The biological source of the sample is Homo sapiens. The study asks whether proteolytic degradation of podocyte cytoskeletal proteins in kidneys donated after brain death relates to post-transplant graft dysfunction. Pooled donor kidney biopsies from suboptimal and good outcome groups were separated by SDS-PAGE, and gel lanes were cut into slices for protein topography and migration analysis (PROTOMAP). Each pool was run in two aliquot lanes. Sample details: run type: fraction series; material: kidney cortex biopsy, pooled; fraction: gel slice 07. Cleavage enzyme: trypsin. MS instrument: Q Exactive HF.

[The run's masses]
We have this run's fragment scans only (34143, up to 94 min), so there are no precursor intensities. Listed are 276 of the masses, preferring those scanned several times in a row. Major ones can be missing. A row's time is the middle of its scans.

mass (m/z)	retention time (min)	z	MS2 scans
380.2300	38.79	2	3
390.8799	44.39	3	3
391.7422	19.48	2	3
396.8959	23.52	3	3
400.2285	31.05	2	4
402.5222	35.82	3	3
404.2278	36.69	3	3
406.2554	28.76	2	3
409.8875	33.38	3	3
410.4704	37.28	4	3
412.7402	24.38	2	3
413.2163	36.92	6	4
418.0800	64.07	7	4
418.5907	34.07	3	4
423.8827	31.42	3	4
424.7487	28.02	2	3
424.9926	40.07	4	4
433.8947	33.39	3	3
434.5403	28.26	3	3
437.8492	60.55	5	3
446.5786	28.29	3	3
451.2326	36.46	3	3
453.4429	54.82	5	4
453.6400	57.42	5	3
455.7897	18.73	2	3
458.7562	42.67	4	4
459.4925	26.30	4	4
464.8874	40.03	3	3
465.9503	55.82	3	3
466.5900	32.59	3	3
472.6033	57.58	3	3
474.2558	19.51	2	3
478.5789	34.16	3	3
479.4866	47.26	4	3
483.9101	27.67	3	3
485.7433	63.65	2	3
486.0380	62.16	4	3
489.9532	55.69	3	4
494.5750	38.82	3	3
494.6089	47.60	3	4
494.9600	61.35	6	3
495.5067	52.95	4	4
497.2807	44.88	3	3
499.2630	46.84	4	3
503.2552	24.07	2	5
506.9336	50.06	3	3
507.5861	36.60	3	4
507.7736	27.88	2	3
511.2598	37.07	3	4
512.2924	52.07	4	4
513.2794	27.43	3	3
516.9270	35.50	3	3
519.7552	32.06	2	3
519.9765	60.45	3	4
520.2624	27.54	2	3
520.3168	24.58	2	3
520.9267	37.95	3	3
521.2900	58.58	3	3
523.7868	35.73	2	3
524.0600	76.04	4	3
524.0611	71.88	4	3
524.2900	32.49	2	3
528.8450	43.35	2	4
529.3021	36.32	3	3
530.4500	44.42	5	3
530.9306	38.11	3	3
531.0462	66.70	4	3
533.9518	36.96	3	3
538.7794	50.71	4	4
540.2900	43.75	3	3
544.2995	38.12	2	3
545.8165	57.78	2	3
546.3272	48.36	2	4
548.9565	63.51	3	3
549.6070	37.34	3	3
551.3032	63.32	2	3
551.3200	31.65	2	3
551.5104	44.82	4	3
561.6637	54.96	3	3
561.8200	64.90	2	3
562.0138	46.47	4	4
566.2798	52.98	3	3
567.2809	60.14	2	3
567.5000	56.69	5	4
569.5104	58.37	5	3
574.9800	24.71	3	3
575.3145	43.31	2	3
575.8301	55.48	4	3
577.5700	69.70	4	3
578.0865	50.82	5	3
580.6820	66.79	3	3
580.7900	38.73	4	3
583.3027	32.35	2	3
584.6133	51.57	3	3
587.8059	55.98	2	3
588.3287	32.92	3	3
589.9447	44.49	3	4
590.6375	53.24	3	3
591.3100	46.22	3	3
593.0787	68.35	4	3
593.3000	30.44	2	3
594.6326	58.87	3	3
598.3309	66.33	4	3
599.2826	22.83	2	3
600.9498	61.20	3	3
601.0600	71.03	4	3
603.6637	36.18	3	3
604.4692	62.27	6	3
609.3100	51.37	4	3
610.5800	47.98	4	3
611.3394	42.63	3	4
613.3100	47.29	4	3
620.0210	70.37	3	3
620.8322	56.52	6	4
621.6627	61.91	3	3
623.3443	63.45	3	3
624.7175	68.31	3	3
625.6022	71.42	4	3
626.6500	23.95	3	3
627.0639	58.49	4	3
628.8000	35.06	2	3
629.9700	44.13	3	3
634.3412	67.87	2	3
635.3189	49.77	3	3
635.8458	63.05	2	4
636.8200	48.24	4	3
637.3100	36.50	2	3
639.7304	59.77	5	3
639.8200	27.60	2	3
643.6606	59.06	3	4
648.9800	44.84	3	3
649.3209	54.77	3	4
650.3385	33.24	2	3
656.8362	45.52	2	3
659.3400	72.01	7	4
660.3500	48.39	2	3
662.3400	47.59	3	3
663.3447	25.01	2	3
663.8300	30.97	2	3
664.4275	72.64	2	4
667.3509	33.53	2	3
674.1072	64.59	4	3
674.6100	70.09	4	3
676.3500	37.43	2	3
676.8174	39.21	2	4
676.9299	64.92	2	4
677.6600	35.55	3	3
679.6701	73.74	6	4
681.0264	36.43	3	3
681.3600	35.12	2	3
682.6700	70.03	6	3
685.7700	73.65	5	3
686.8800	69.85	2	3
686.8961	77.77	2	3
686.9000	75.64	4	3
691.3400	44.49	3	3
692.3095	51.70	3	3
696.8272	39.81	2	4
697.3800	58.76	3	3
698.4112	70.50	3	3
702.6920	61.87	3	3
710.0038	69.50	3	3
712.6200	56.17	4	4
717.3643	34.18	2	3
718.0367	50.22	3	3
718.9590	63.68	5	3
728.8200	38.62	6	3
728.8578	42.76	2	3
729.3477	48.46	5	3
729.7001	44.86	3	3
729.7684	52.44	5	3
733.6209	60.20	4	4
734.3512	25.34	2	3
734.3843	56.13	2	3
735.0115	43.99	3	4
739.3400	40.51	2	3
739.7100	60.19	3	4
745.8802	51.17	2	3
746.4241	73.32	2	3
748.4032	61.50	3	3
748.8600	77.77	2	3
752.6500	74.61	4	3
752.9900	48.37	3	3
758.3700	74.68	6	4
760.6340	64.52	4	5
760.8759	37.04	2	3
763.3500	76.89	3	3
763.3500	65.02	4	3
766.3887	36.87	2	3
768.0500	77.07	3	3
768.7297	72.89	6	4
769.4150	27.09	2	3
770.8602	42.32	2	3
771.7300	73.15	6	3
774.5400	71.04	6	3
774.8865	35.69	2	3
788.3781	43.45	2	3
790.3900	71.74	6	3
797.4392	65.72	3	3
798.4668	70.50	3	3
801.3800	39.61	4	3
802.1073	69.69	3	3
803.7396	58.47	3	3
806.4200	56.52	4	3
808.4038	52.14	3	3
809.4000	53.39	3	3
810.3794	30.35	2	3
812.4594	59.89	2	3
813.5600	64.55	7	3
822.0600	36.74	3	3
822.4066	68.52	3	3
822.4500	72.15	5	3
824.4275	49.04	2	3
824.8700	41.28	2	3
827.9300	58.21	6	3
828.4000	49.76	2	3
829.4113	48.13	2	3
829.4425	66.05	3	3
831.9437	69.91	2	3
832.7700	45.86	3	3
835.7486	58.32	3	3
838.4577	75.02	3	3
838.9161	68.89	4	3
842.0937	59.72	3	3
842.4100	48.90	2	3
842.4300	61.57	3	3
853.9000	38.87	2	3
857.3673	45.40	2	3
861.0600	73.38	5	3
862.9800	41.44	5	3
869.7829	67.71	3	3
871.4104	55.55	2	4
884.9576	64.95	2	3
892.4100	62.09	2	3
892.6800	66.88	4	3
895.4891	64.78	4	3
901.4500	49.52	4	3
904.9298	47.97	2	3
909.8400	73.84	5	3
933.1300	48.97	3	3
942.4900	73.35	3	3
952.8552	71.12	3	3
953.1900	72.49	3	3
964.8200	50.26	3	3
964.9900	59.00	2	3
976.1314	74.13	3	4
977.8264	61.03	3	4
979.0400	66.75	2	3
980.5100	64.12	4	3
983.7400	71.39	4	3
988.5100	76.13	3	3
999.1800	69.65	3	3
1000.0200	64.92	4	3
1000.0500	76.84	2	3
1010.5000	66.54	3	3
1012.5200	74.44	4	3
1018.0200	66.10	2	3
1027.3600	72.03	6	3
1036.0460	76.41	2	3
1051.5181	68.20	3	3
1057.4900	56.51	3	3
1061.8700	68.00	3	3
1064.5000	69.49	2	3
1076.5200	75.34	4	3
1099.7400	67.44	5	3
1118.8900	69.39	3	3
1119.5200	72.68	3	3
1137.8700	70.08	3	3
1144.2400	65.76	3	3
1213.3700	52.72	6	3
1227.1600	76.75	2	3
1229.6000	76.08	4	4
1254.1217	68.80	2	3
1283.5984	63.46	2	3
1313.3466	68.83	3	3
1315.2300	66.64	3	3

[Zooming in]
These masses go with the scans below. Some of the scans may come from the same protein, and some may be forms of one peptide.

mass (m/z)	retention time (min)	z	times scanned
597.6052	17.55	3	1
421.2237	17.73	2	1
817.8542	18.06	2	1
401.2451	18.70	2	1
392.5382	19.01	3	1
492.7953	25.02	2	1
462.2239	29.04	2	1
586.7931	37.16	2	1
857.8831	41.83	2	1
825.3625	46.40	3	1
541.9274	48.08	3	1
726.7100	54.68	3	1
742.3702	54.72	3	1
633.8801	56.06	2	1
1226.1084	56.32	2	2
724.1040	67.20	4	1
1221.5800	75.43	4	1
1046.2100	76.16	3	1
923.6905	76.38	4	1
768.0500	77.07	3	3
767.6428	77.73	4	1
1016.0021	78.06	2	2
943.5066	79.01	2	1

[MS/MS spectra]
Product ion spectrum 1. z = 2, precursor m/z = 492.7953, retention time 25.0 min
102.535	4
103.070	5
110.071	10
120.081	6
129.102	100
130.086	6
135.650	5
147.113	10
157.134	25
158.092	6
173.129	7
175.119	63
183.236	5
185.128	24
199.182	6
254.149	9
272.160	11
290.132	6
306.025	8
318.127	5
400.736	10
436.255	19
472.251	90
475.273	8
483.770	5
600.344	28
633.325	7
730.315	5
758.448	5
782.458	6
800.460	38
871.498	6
What it could be: {"LASLKPAER": "almost certain"}
Protein: Vacuolar protein sorting-associated protein 18 homolog (VPS18, Q9P253)
Fragment ions: 157.134: a_2, 158.092: y_1-17, 175.119: y_1, 185.128: b_2, 254.149: b_3-18, 272.160: b_3, 400.736: y_7(2+), 436.255: y_8(2+), 472.251: y_4, 600.344: y_5, 782.458: y_7-18, 800.460: y_7, 871.498: y_8

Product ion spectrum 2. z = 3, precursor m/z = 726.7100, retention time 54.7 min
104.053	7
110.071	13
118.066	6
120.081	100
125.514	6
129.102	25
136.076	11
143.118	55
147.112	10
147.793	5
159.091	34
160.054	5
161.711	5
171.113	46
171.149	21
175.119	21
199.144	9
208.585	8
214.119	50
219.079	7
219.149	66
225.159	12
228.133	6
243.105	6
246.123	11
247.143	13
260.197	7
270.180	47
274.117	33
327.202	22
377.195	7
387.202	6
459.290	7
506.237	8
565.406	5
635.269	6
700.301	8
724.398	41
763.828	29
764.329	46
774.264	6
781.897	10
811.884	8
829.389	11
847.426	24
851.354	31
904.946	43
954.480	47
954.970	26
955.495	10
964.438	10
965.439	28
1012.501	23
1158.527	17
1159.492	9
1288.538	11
What it could be: {"GLVVDMDGFEEERKLAQLK at M+1": "almost certain"}
Protein: Alanine--tRNA ligase, cytoplasmic (AARS1, P49588)
Fragment ions: 104.053: imm M, 120.081: imm F, 129.102: y_1-18, 143.118: a_2, 147.112: y_1, 171.113: b_2, 260.197: y_2, 270.180: b_3, 459.290: y_4, 724.398: y_12(2+), 847.426: y_14(2+), 904.946: y_15(2+), 954.480: y_16(2+)

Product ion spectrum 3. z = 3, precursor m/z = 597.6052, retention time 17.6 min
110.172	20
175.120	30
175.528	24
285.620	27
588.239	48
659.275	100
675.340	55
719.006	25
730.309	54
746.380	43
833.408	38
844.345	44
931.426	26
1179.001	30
What it could be: {"RDDNSAANNSANEKER": "almost certain"}
Protein: Eukaryotic translation initiation factor 4 gamma 2 (EIF4G2, P78344)
Fragment ions: 175.120: y_1, 285.620: b_5-18(2+), 588.239: b_5, 659.275: b_6, 675.340: y_5, 730.309: b_7, 746.380: y_6, 833.408: y_7, 844.345: b_8

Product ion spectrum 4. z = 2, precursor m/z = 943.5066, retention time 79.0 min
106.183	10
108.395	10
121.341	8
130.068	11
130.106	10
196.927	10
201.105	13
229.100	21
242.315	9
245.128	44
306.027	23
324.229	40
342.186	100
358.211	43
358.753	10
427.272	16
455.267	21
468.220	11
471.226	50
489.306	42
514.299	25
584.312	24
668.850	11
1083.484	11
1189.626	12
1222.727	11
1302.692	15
What it could be: {"[Delta:H(2)C(2)]-MALELLTQEFGIPIER": "about even"}
Protein: Alanine--tRNA ligase, cytoplasmic (AARS1, P49588), if the peptide is right
Fragment ions: 130.068: a_1, 201.105: a_2, 229.100: b_2, 324.229: internal-IPI, 342.186: b_3, 471.226: b_4, 514.299: y_4, 584.312: b_5, 1189.626: y_10, 1302.692: y_11

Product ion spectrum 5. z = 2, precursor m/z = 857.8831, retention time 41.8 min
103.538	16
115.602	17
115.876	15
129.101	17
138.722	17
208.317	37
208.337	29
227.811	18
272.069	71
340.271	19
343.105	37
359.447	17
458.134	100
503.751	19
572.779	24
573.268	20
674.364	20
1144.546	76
What it could be: {"[Gln->pyro-Glu]-QC[Carbamidomethyl]ADLPEEDEELRK": "highly likely"}
Protein: Vacuolar protein sorting-associated protein 18 homolog (VPS18, Q9P253)
Fragment ions: 129.101: y_1-18, 272.069: b_2, 343.105: b_3, 458.134: b_4, 572.779: y_9(2+), 1144.546: y_9

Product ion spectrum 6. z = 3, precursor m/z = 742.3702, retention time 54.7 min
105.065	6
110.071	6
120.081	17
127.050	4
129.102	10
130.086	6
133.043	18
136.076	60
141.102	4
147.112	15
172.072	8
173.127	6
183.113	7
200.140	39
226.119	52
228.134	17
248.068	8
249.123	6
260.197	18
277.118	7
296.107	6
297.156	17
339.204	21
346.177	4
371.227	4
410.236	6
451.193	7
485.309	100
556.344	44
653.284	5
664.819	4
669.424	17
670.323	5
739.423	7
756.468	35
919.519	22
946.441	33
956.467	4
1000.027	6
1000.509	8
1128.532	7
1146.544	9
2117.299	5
What it could be: {"GNDQVRFELSC[Carbamidomethyl]YSLAPQIK": "almost certain"}
Protein: Argininosuccinate synthase (ASS1, P00966)
Fragment ions: 120.081: imm F, 129.102: y_1-18, 130.086: y_1-17, 133.043: imm C(cam), 136.076: imm Y, 147.112: y_1, 172.072: b_2, 200.140: internal-QV-28, 226.119: internal-PQ, 228.134: internal-QV, 248.068: internal-SC[Carbamidomethyl], 249.123: internal-FE-28, 260.197: y_2, 277.118: internal-FE, 297.156: internal-APQ, 339.204: internal-PQI, 371.227: y_3-17, 485.309: y_4, 556.344: y_5, 669.424: y_6, 670.323: b_6, 739.423: y_7-17, 756.468: y_7, 919.519: y_8, 946.441: b_8, 1128.532: b_10-18, 1146.544: b_10

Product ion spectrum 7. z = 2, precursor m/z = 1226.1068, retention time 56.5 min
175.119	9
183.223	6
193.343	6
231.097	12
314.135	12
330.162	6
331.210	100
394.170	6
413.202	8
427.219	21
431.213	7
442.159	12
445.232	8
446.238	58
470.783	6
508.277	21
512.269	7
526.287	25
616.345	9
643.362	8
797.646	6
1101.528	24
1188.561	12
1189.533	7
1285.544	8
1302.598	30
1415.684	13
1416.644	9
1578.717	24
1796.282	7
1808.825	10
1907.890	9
What it could be: {"LTETVVTEYLNSGNANEAVN[Deamidated]GVR": "almost certain"}
Protein: Eukaryotic translation initiation factor 4 gamma 2 (EIF4G2, P78344)
Fragment ions: 175.119: y_1, 231.097: internal-TE, 331.210: y_3, 427.219: b_4-18, 431.213: internal-TETV, 445.232: b_4, 446.238: y_4, 526.287: b_5-18, 616.345: y_6, 643.362: b_6, 1101.528: y_11, 1188.561: y_12, 1302.598: y_13, 1415.684: y_14, 1808.825: y_17, 1907.890: y_18

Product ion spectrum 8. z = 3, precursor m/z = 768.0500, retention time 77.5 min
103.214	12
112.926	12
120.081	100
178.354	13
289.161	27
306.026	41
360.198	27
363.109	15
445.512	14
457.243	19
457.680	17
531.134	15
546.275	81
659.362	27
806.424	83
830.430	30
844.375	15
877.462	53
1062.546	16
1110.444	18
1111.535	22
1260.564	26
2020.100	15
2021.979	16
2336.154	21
What it could be: {"DRLSASSLTMESFAFLWAGGR": "highly likely"}
Protein: Heterogeneous nuclear ribonucleoprotein U (HNRNPU, Q00839)
Fragment ions: 120.081: imm F, 289.161: y_3, 360.198: y_4, 457.243: b_9-18(2+), 546.275: y_5, 659.362: y_6, 806.424: y_7, 830.430: b_8, 877.462: y_8

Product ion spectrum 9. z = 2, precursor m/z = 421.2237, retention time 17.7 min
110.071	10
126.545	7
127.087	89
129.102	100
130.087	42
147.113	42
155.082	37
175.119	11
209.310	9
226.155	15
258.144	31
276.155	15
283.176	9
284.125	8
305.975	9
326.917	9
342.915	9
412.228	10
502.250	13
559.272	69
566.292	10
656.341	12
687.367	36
What it could be: {"GPKGPEEK": "almost certain"}
Protein: Heterogeneous nuclear ribonucleoprotein U (HNRNPU, Q00839)
Fragment ions: 127.087: a_2, 129.102: y_1-18, 130.087: y_1-17, 147.113: y_1, 155.082: b_2, 226.155: internal-PK, 258.144: y_2-18, 276.155: y_2, 283.176: b_3, 284.125: internal-GPE, 502.250: y_4, 559.272: y_5, 566.292: b_6, 687.367: y_6

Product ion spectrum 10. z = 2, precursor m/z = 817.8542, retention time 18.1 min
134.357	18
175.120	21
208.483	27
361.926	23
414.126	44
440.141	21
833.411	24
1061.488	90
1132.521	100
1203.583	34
What it could be: {"DDNSAANNSANEKER": "highly likely"}
Protein: Eukaryotic translation initiation factor 4 gamma 2 (EIF4G2, P78344)
Fragment ions: 175.120: y_1, 414.126: b_4-18, 833.411: y_7, 1061.488: y_9, 1132.521: y_10, 1203.583: y_11

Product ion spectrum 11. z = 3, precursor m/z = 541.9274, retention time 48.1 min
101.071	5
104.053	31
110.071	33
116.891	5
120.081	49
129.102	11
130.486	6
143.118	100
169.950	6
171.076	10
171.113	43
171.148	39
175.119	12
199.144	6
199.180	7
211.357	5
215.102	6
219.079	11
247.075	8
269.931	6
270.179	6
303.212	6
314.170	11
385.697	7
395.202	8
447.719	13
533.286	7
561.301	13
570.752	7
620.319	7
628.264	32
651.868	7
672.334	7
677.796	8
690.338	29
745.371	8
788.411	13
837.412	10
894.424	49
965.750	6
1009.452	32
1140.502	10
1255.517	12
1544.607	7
What it could be: {"GLVVDMDGFEEERK": "almost certain"}
Protein: Alanine--tRNA ligase, cytoplasmic (AARS1, P49588)
Fragment ions: 104.053: imm M, 120.081: imm F, 129.102: y_1-18, 143.118: a_2, 171.113: b_2, 171.148: internal-VV-28, 199.144: internal-VV, 215.102: internal-VD, 219.079: internal-DM-28, 247.075: internal-DM, 270.179: b_3, 303.212: y_2, 314.170: internal-VVD, 447.719: y_7(2+), 561.301: y_4, 570.752: y_9(2+), 628.264: y_10(2+), 672.334: y_5-18, 677.796: y_11(2+), 690.338: y_5, 837.412: y_6, 894.424: y_7, 1009.452: y_8, 1140.502: y_9, 1255.517: y_10

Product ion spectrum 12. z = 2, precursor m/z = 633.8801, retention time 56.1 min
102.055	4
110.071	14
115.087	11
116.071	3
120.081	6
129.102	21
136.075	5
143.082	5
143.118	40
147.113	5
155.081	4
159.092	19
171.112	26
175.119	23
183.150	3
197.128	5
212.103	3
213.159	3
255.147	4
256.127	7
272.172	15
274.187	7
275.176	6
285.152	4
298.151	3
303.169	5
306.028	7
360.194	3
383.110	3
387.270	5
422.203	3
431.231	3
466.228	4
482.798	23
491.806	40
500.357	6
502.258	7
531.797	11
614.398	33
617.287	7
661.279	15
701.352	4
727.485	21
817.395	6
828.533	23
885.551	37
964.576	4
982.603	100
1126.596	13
What it could be: {"GLNPGTLNILVR": "almost certain"}
Protein: Receptor-type tyrosine-protein phosphatase kappa (PTPRK, Q15262)
Fragment ions: 143.118: a_2, 155.081: internal-PG, 171.112: b_2, 175.119: y_1, 212.103: internal-NP, 213.159: internal-LV, 256.127: internal-PGT, 274.187: y_2, 285.152: b_3, 387.270: y_3, 422.203: b_5-17, 482.798: y_9-18(2+), 491.806: y_9(2+), 500.357: y_4, 614.398: y_5, 727.485: y_6, 828.533: y_7, 885.551: y_8, 982.603: y_9

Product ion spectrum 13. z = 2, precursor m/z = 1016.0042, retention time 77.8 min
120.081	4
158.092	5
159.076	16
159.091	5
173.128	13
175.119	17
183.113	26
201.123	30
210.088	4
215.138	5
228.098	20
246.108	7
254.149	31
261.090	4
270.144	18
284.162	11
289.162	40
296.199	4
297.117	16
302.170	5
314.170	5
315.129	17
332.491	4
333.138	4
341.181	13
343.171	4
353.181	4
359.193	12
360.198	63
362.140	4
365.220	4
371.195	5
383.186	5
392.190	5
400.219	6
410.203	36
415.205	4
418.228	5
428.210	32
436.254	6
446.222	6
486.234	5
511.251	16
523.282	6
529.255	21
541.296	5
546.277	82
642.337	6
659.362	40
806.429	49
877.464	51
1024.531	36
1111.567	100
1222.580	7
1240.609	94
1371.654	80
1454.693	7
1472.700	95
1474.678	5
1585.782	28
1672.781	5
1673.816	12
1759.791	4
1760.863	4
Against scan 8, this peptide measures about 271.13 Da lighter. The peaks in common include scan 8's y_3, y_4, y_5, y_6, y_7 and y_8.
What it could be: {"LSASSLTMESFAFLWAGGR": "almost certain"}
Protein: Heterogeneous nuclear ribonucleoprotein U (HNRNPU, Q00839)
Fragment ions: 120.081: imm F, 158.092: y_1-17, 159.076: internal-SA, 159.091: imm W, 173.128: a_2, 175.119: y_1, 183.113: b_2-18, 201.123: b_2, 215.138: internal-LT, 228.098: internal-SAS-18, 246.108: internal-SAS, 254.149: b_3-18, 261.090: internal-ME, 284.162: internal-SLT-18, 289.162: y_3, 302.170: internal-SLT, 333.138: internal-SASS, 341.181: b_4-18, 343.171: y_4-17, 359.193: b_4, 360.198: y_4, 362.140: internal-TME, 418.228: a_5, 428.210: b_5-18, 446.222: b_5, 529.255: y_5-17, 541.296: b_6-18, 546.277: y_5, 659.362: y_6, 806.429: y_7, 877.464: y_8, 1024.531: y_9, 1111.567: y_10, 1240.609: y_11, 1371.654: y_12, 1454.693: y_13-18, 1472.700: y_13, 1585.782: y_14

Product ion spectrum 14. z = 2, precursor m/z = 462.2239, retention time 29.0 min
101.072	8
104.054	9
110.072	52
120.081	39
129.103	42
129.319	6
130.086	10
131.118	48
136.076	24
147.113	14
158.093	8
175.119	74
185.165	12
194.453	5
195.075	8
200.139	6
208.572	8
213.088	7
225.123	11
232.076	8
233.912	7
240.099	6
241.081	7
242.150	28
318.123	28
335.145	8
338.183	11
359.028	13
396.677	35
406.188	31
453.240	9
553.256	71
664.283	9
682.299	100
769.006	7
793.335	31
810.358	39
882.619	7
What it could be: {"IQEFAC[Carbamidomethyl]R": "almost certain"}
Protein: Alpha-mannosidase 2C1 (MAN2C1, Q9NTJ4)
Fragment ions: 101.072: imm Q, 120.081: imm F, 158.093: y_1-17, 175.119: y_1, 225.123: b_2-17, 232.076: internal-AC[Carbamidomethyl], 242.150: b_2, 318.123: y_2-17, 396.677: y_6-18(2+), 406.188: y_3, 553.256: y_4, 664.283: y_5-18, 682.299: y_5, 793.335: y_6-17, 810.358: y_6

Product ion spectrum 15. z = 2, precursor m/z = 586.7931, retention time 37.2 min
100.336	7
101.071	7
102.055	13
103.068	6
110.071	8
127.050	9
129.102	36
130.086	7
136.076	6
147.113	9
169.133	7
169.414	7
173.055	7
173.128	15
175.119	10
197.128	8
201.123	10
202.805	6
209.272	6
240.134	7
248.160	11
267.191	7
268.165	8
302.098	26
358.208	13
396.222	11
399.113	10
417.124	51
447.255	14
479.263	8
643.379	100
What it could be: {"N[Deamidated]GEDIPVAQTK": "almost certain"}
Protein: Receptor-type tyrosine-protein phosphatase kappa (PTPRK, Q15262)
Fragment ions: 101.071: imm Q, 102.055: imm E, 129.102: y_1-18, 130.086: y_1-17, 147.113: y_1, 169.133: internal-PV-28, 173.055: b_2, 197.128: internal-PV, 248.160: y_2, 268.165: internal-PVA, 302.098: b_3, 358.208: y_3-18, 396.222: internal-PVAQ, 399.113: b_4-18, 417.124: b_4, 447.255: y_4, 643.379: y_6

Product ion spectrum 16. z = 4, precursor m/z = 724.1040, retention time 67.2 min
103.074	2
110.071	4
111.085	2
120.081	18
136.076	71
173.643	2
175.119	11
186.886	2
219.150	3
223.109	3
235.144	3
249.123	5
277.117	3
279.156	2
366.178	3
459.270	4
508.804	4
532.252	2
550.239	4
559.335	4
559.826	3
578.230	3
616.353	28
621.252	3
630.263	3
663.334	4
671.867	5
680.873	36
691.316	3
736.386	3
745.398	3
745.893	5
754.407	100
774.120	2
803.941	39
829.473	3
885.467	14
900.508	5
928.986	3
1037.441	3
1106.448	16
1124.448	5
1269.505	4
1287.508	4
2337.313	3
What it could be: {"YNYHLDSSGSYVFENTVATVMALRR": "almost certain"}
Protein: Alanine--tRNA ligase, cytoplasmic (AARS1, P49588)
Fragment ions: 110.071: imm H, 120.081: imm F, 136.076: imm Y, 175.119: y_1, 249.123: internal-FE-28, 277.117: internal-FE, 366.178: internal-HLD, 459.270: y_8(2+), 508.804: y_9(2+), 550.239: a_4, 559.335: y_10(2+), 578.230: b_4, 616.353: y_11(2+), 671.867: y_12-18(2+), 680.873: y_12(2+), 691.316: b_5, 745.398: y_13-18(2+), 745.893: y_13-17(2+), 754.407: y_13(2+), 803.941: y_14(2+), 829.473: y_7-17, 885.467: y_15(2+), 900.508: y_8-17, 928.986: y_16(2+), 1037.441: b_9, 1106.448: b_10-18, 1124.448: b_10, 1269.505: b_11-18, 1287.508: b_11

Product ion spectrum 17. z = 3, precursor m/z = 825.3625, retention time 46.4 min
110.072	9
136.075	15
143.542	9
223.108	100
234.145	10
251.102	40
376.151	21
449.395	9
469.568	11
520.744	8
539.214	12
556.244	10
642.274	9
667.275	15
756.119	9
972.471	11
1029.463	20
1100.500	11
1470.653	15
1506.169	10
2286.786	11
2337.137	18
What it could be: {"SYSPYDYQPC[Carbamidomethyl]LAGPNQDFHSK": "highly likely"}
Protein: Tensin-1 (TNS1, Q9HBL0)
Fragment ions: 110.072: imm H, 136.075: imm Y, 223.108: a_2, 234.145: y_2, 251.102: b_2, 539.214: internal-PYDY, 972.471: y_8, 1029.463: y_9, 1100.500: y_10, 1470.653: y_13

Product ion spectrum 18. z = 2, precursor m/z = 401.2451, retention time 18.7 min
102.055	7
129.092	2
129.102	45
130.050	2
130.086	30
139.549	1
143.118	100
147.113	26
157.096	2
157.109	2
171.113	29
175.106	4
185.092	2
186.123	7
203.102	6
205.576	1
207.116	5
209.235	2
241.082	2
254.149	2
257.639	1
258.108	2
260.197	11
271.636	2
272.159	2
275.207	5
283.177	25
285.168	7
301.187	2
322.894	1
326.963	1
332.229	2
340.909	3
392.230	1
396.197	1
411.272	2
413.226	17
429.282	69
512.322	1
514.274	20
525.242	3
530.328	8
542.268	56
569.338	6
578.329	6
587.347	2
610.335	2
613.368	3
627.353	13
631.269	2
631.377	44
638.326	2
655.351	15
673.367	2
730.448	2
What it could be: {"AVTTPGKK": "almost certain"}
Protein: Nucleolin (NCL, P19338)
Fragment ions: 129.102: y_1-18, 130.086: y_1-17, 143.118: a_2, 147.113: y_1, 171.113: b_2, 175.106: internal-TT-28, 185.092: internal-TT-18, 186.123: internal-GK, 203.102: internal-TT, 254.149: b_3-18, 272.159: b_3, 275.207: y_2, 283.177: internal-PGK, 332.229: y_3, 411.272: y_4-18, 429.282: y_4, 512.322: y_5-18, 530.328: y_5, 613.368: y_6-18, 631.377: y_6, 730.448: y_7

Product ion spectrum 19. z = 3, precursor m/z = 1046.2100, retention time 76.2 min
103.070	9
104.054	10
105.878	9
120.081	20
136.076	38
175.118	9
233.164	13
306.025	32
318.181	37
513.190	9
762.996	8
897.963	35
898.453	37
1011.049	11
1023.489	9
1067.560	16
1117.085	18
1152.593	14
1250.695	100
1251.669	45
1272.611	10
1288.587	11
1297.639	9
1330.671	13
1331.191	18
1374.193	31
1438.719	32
What it could be: {"LFGASC[Carbamidomethyl]PVAVLSSFLTPERLPYQEAVQR at M+1": "highly likely"}
Protein: Alpha-mannosidase 2C1 (MAN2C1, Q9NTJ4)
Fragment ions: 120.081: imm F, 136.076: imm Y, 175.118: y_1, 233.164: a_2, 318.181: b_3, 1067.560: y_18(2+), 1117.085: y_19(2+), 1152.593: y_20(2+), 1250.695: y_22(2+), 1330.671: y_23(2+), 1374.193: y_24(2+)

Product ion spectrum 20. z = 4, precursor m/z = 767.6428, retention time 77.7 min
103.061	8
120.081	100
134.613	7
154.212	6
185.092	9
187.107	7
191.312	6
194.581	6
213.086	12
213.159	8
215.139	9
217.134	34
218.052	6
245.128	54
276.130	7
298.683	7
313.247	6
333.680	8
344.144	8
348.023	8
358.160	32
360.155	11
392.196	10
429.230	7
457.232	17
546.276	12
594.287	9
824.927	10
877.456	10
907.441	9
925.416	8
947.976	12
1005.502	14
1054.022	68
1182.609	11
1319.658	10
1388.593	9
What it could be: {"IEDVLPFFPDFVTIDHFKEAIC[Carbamidomethyl]SSLK": "highly likely"}
Protein: Vacuolar protein sorting-associated protein 18 homolog (VPS18, Q9P253)
Fragment ions: 120.081: imm F, 185.092: internal-PD-28, 213.086: internal-PD, 213.159: internal-VL, 215.139: a_2, 217.134: internal-PF-28, 245.128: internal-PF, 344.144: internal-EDV, 358.160: b_3, 360.155: internal-FPD, 392.196: internal-PFF, 429.230: a_4, 457.232: b_4, 594.287: y_5, 824.927: y_14(2+), 907.441: y_8, 947.976: y_16(2+), 1005.502: y_17(2+), 1054.022: y_18(2+), 1182.609: y_10, 1319.658: y_11

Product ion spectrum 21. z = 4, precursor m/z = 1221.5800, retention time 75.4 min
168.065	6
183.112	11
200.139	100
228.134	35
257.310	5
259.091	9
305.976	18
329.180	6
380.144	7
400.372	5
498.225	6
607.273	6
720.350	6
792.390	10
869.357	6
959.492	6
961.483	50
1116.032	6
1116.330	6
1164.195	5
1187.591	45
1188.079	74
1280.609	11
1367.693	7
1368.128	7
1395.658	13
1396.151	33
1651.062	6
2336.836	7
What it could be: unidentified

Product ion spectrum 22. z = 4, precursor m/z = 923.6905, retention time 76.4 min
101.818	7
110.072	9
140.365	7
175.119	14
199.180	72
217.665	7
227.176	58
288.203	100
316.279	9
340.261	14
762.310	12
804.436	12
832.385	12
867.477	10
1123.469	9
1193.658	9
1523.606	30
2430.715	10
What it could be: {"LLLLNQFHDVVTGSC[Carbamidomethyl]IQMVAEEAMC[Carbamidomethyl]HYEDIR": "highly likely"}
Protein: Alpha-mannosidase 2C1 (MAN2C1, Q9NTJ4)
Fragment ions: 110.072: imm H, 175.119: y_1, 199.180: a_2, 227.176: b_2, 288.203: y_2, 340.261: b_3, 762.310: y_12(2+), 832.385: y_6, 1123.469: y_8, 1193.658: b_10, 1523.606: y_12

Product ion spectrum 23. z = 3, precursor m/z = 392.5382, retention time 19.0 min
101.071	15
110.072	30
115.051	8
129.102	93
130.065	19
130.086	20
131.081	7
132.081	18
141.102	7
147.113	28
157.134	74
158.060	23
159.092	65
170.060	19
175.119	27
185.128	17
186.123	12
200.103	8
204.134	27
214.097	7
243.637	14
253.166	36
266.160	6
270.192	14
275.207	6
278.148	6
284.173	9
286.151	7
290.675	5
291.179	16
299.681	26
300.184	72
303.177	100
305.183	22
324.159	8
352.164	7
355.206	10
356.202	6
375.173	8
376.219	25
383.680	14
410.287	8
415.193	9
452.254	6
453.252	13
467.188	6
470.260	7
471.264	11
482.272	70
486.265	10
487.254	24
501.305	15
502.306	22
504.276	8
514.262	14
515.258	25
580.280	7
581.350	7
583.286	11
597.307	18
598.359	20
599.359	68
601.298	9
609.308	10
What it could be: {"GGGKDVSAQATGK": "almost certain"}
Protein: Alanine--tRNA ligase, cytoplasmic (AARS1, P49588)
Fragment ions: 101.071: imm Q, 115.051: b_2, 129.102: y_1-18, 130.086: y_1-17, 147.113: y_1, 186.123: y_2-18, 204.134: y_2, 243.637: y_5-18(2+), 305.183: y_3, 376.219: y_4, 415.193: b_5, 486.265: y_5-18, 487.254: y_5-17, 504.276: y_5, 514.262: b_6, 515.258: b_12(2+), 583.286: b_7-18, 601.298: b_7

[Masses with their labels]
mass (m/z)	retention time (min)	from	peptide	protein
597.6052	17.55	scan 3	RDDNSAANNSANEKER	EIF4G2
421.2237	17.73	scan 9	GPKGPEEK	HNRNPU
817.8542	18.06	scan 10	DDNSAANNSANEKER	EIF4G2
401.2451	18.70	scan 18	AVTTPGKK	NCL
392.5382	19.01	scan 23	GGGKDVSAQATGK	AARS1
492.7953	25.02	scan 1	LASLKPAER	VPS18
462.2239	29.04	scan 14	IQEFAC[Carbamidomethyl]R	MAN2C1
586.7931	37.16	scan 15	N[Deamidated]GEDIPVAQTK	PTPRK
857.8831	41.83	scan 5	[Gln->pyro-Glu]-QC[Carbamidomethyl]ADLPEEDEELRK	VPS18
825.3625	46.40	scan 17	SYSPYDYQPC[Carbamidomethyl]LAGPNQDFHSK	TNS1
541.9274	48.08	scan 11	GLVVDMDGFEEERK	AARS1
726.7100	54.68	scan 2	GLVVDMDGFEEERKLAQLK at M+1	AARS1
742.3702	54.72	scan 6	GNDQVRFELSC[Carbamidomethyl]YSLAPQIK	ASS1
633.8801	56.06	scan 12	GLNPGTLNILVR	PTPRK
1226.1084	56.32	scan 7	LTETVVTEYLNSGNANEAVN[Deamidated]GVR	EIF4G2
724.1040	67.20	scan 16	YNYHLDSSGSYVFENTVATVMALRR	AARS1
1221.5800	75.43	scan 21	unlabelled	-
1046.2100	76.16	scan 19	LFGASC[Carbamidomethyl]PVAVLSSFLTPERLPYQEAVQR at M+1	MAN2C1
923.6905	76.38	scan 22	LLLLNQFHDVVTGSC[Carbamidomethyl]IQMVAEEAMC[Carbamidomethyl]HYEDIR	MAN2C1
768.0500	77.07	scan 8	DRLSASSLTMESFAFLWAGGR	HNRNPU
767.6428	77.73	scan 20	IEDVLPFFPDFVTIDHFKEAIC[Carbamidomethyl]SSLK	VPS18
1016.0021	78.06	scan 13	LSASSLTMESFAFLWAGGR	HNRNPU
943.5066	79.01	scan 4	[Delta:H(2)C(2)]-MALELLTQEFGIPIER (only a guess)	AARS1, if the peptide is right

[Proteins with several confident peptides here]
- Scans 1, 5 and 20: 3 peptides of Vacuolar protein sorting-associated protein 18 homolog (VPS18, Q9P253). These scans cover residues 477-485, 740-753 and 785-810 of its 973 residues.
- Scans 2, 11, 16 and 23: 4 peptides of Alanine--tRNA ligase, cytoplasmic (AARS1, P49588). These scans cover residues 433-451, 487-511 and 931-943 of its 968 residues. Scan 4 may belong here too.
- Scans 3, 7 and 10: 3 peptides of Eukaryotic translation initiation factor 4 gamma 2 (EIF4G2, P78344). These scans cover residues 58-73 and 547-569 of its 907 residues.
- Scans 8, 9 and 13: 3 peptides of Heterogeneous nuclear ribonucleoprotein U (HNRNPU, Q00839). These scans cover residues 304-324 and 487-494 of its 825 residues.
- Scans 12 and 15: 2 peptides of Receptor-type tyrosine-protein phosphatase kappa (PTPRK, Q15262). These scans cover residues 117-128 and 234-244 of its 1439 residues.
- Scans 14, 19 and 22: 3 peptides of Alpha-mannosidase 2C1 (MAN2C1, Q9NTJ4). These scans cover residues 35-62, 317-323 and 570-600 of its 1040 residues.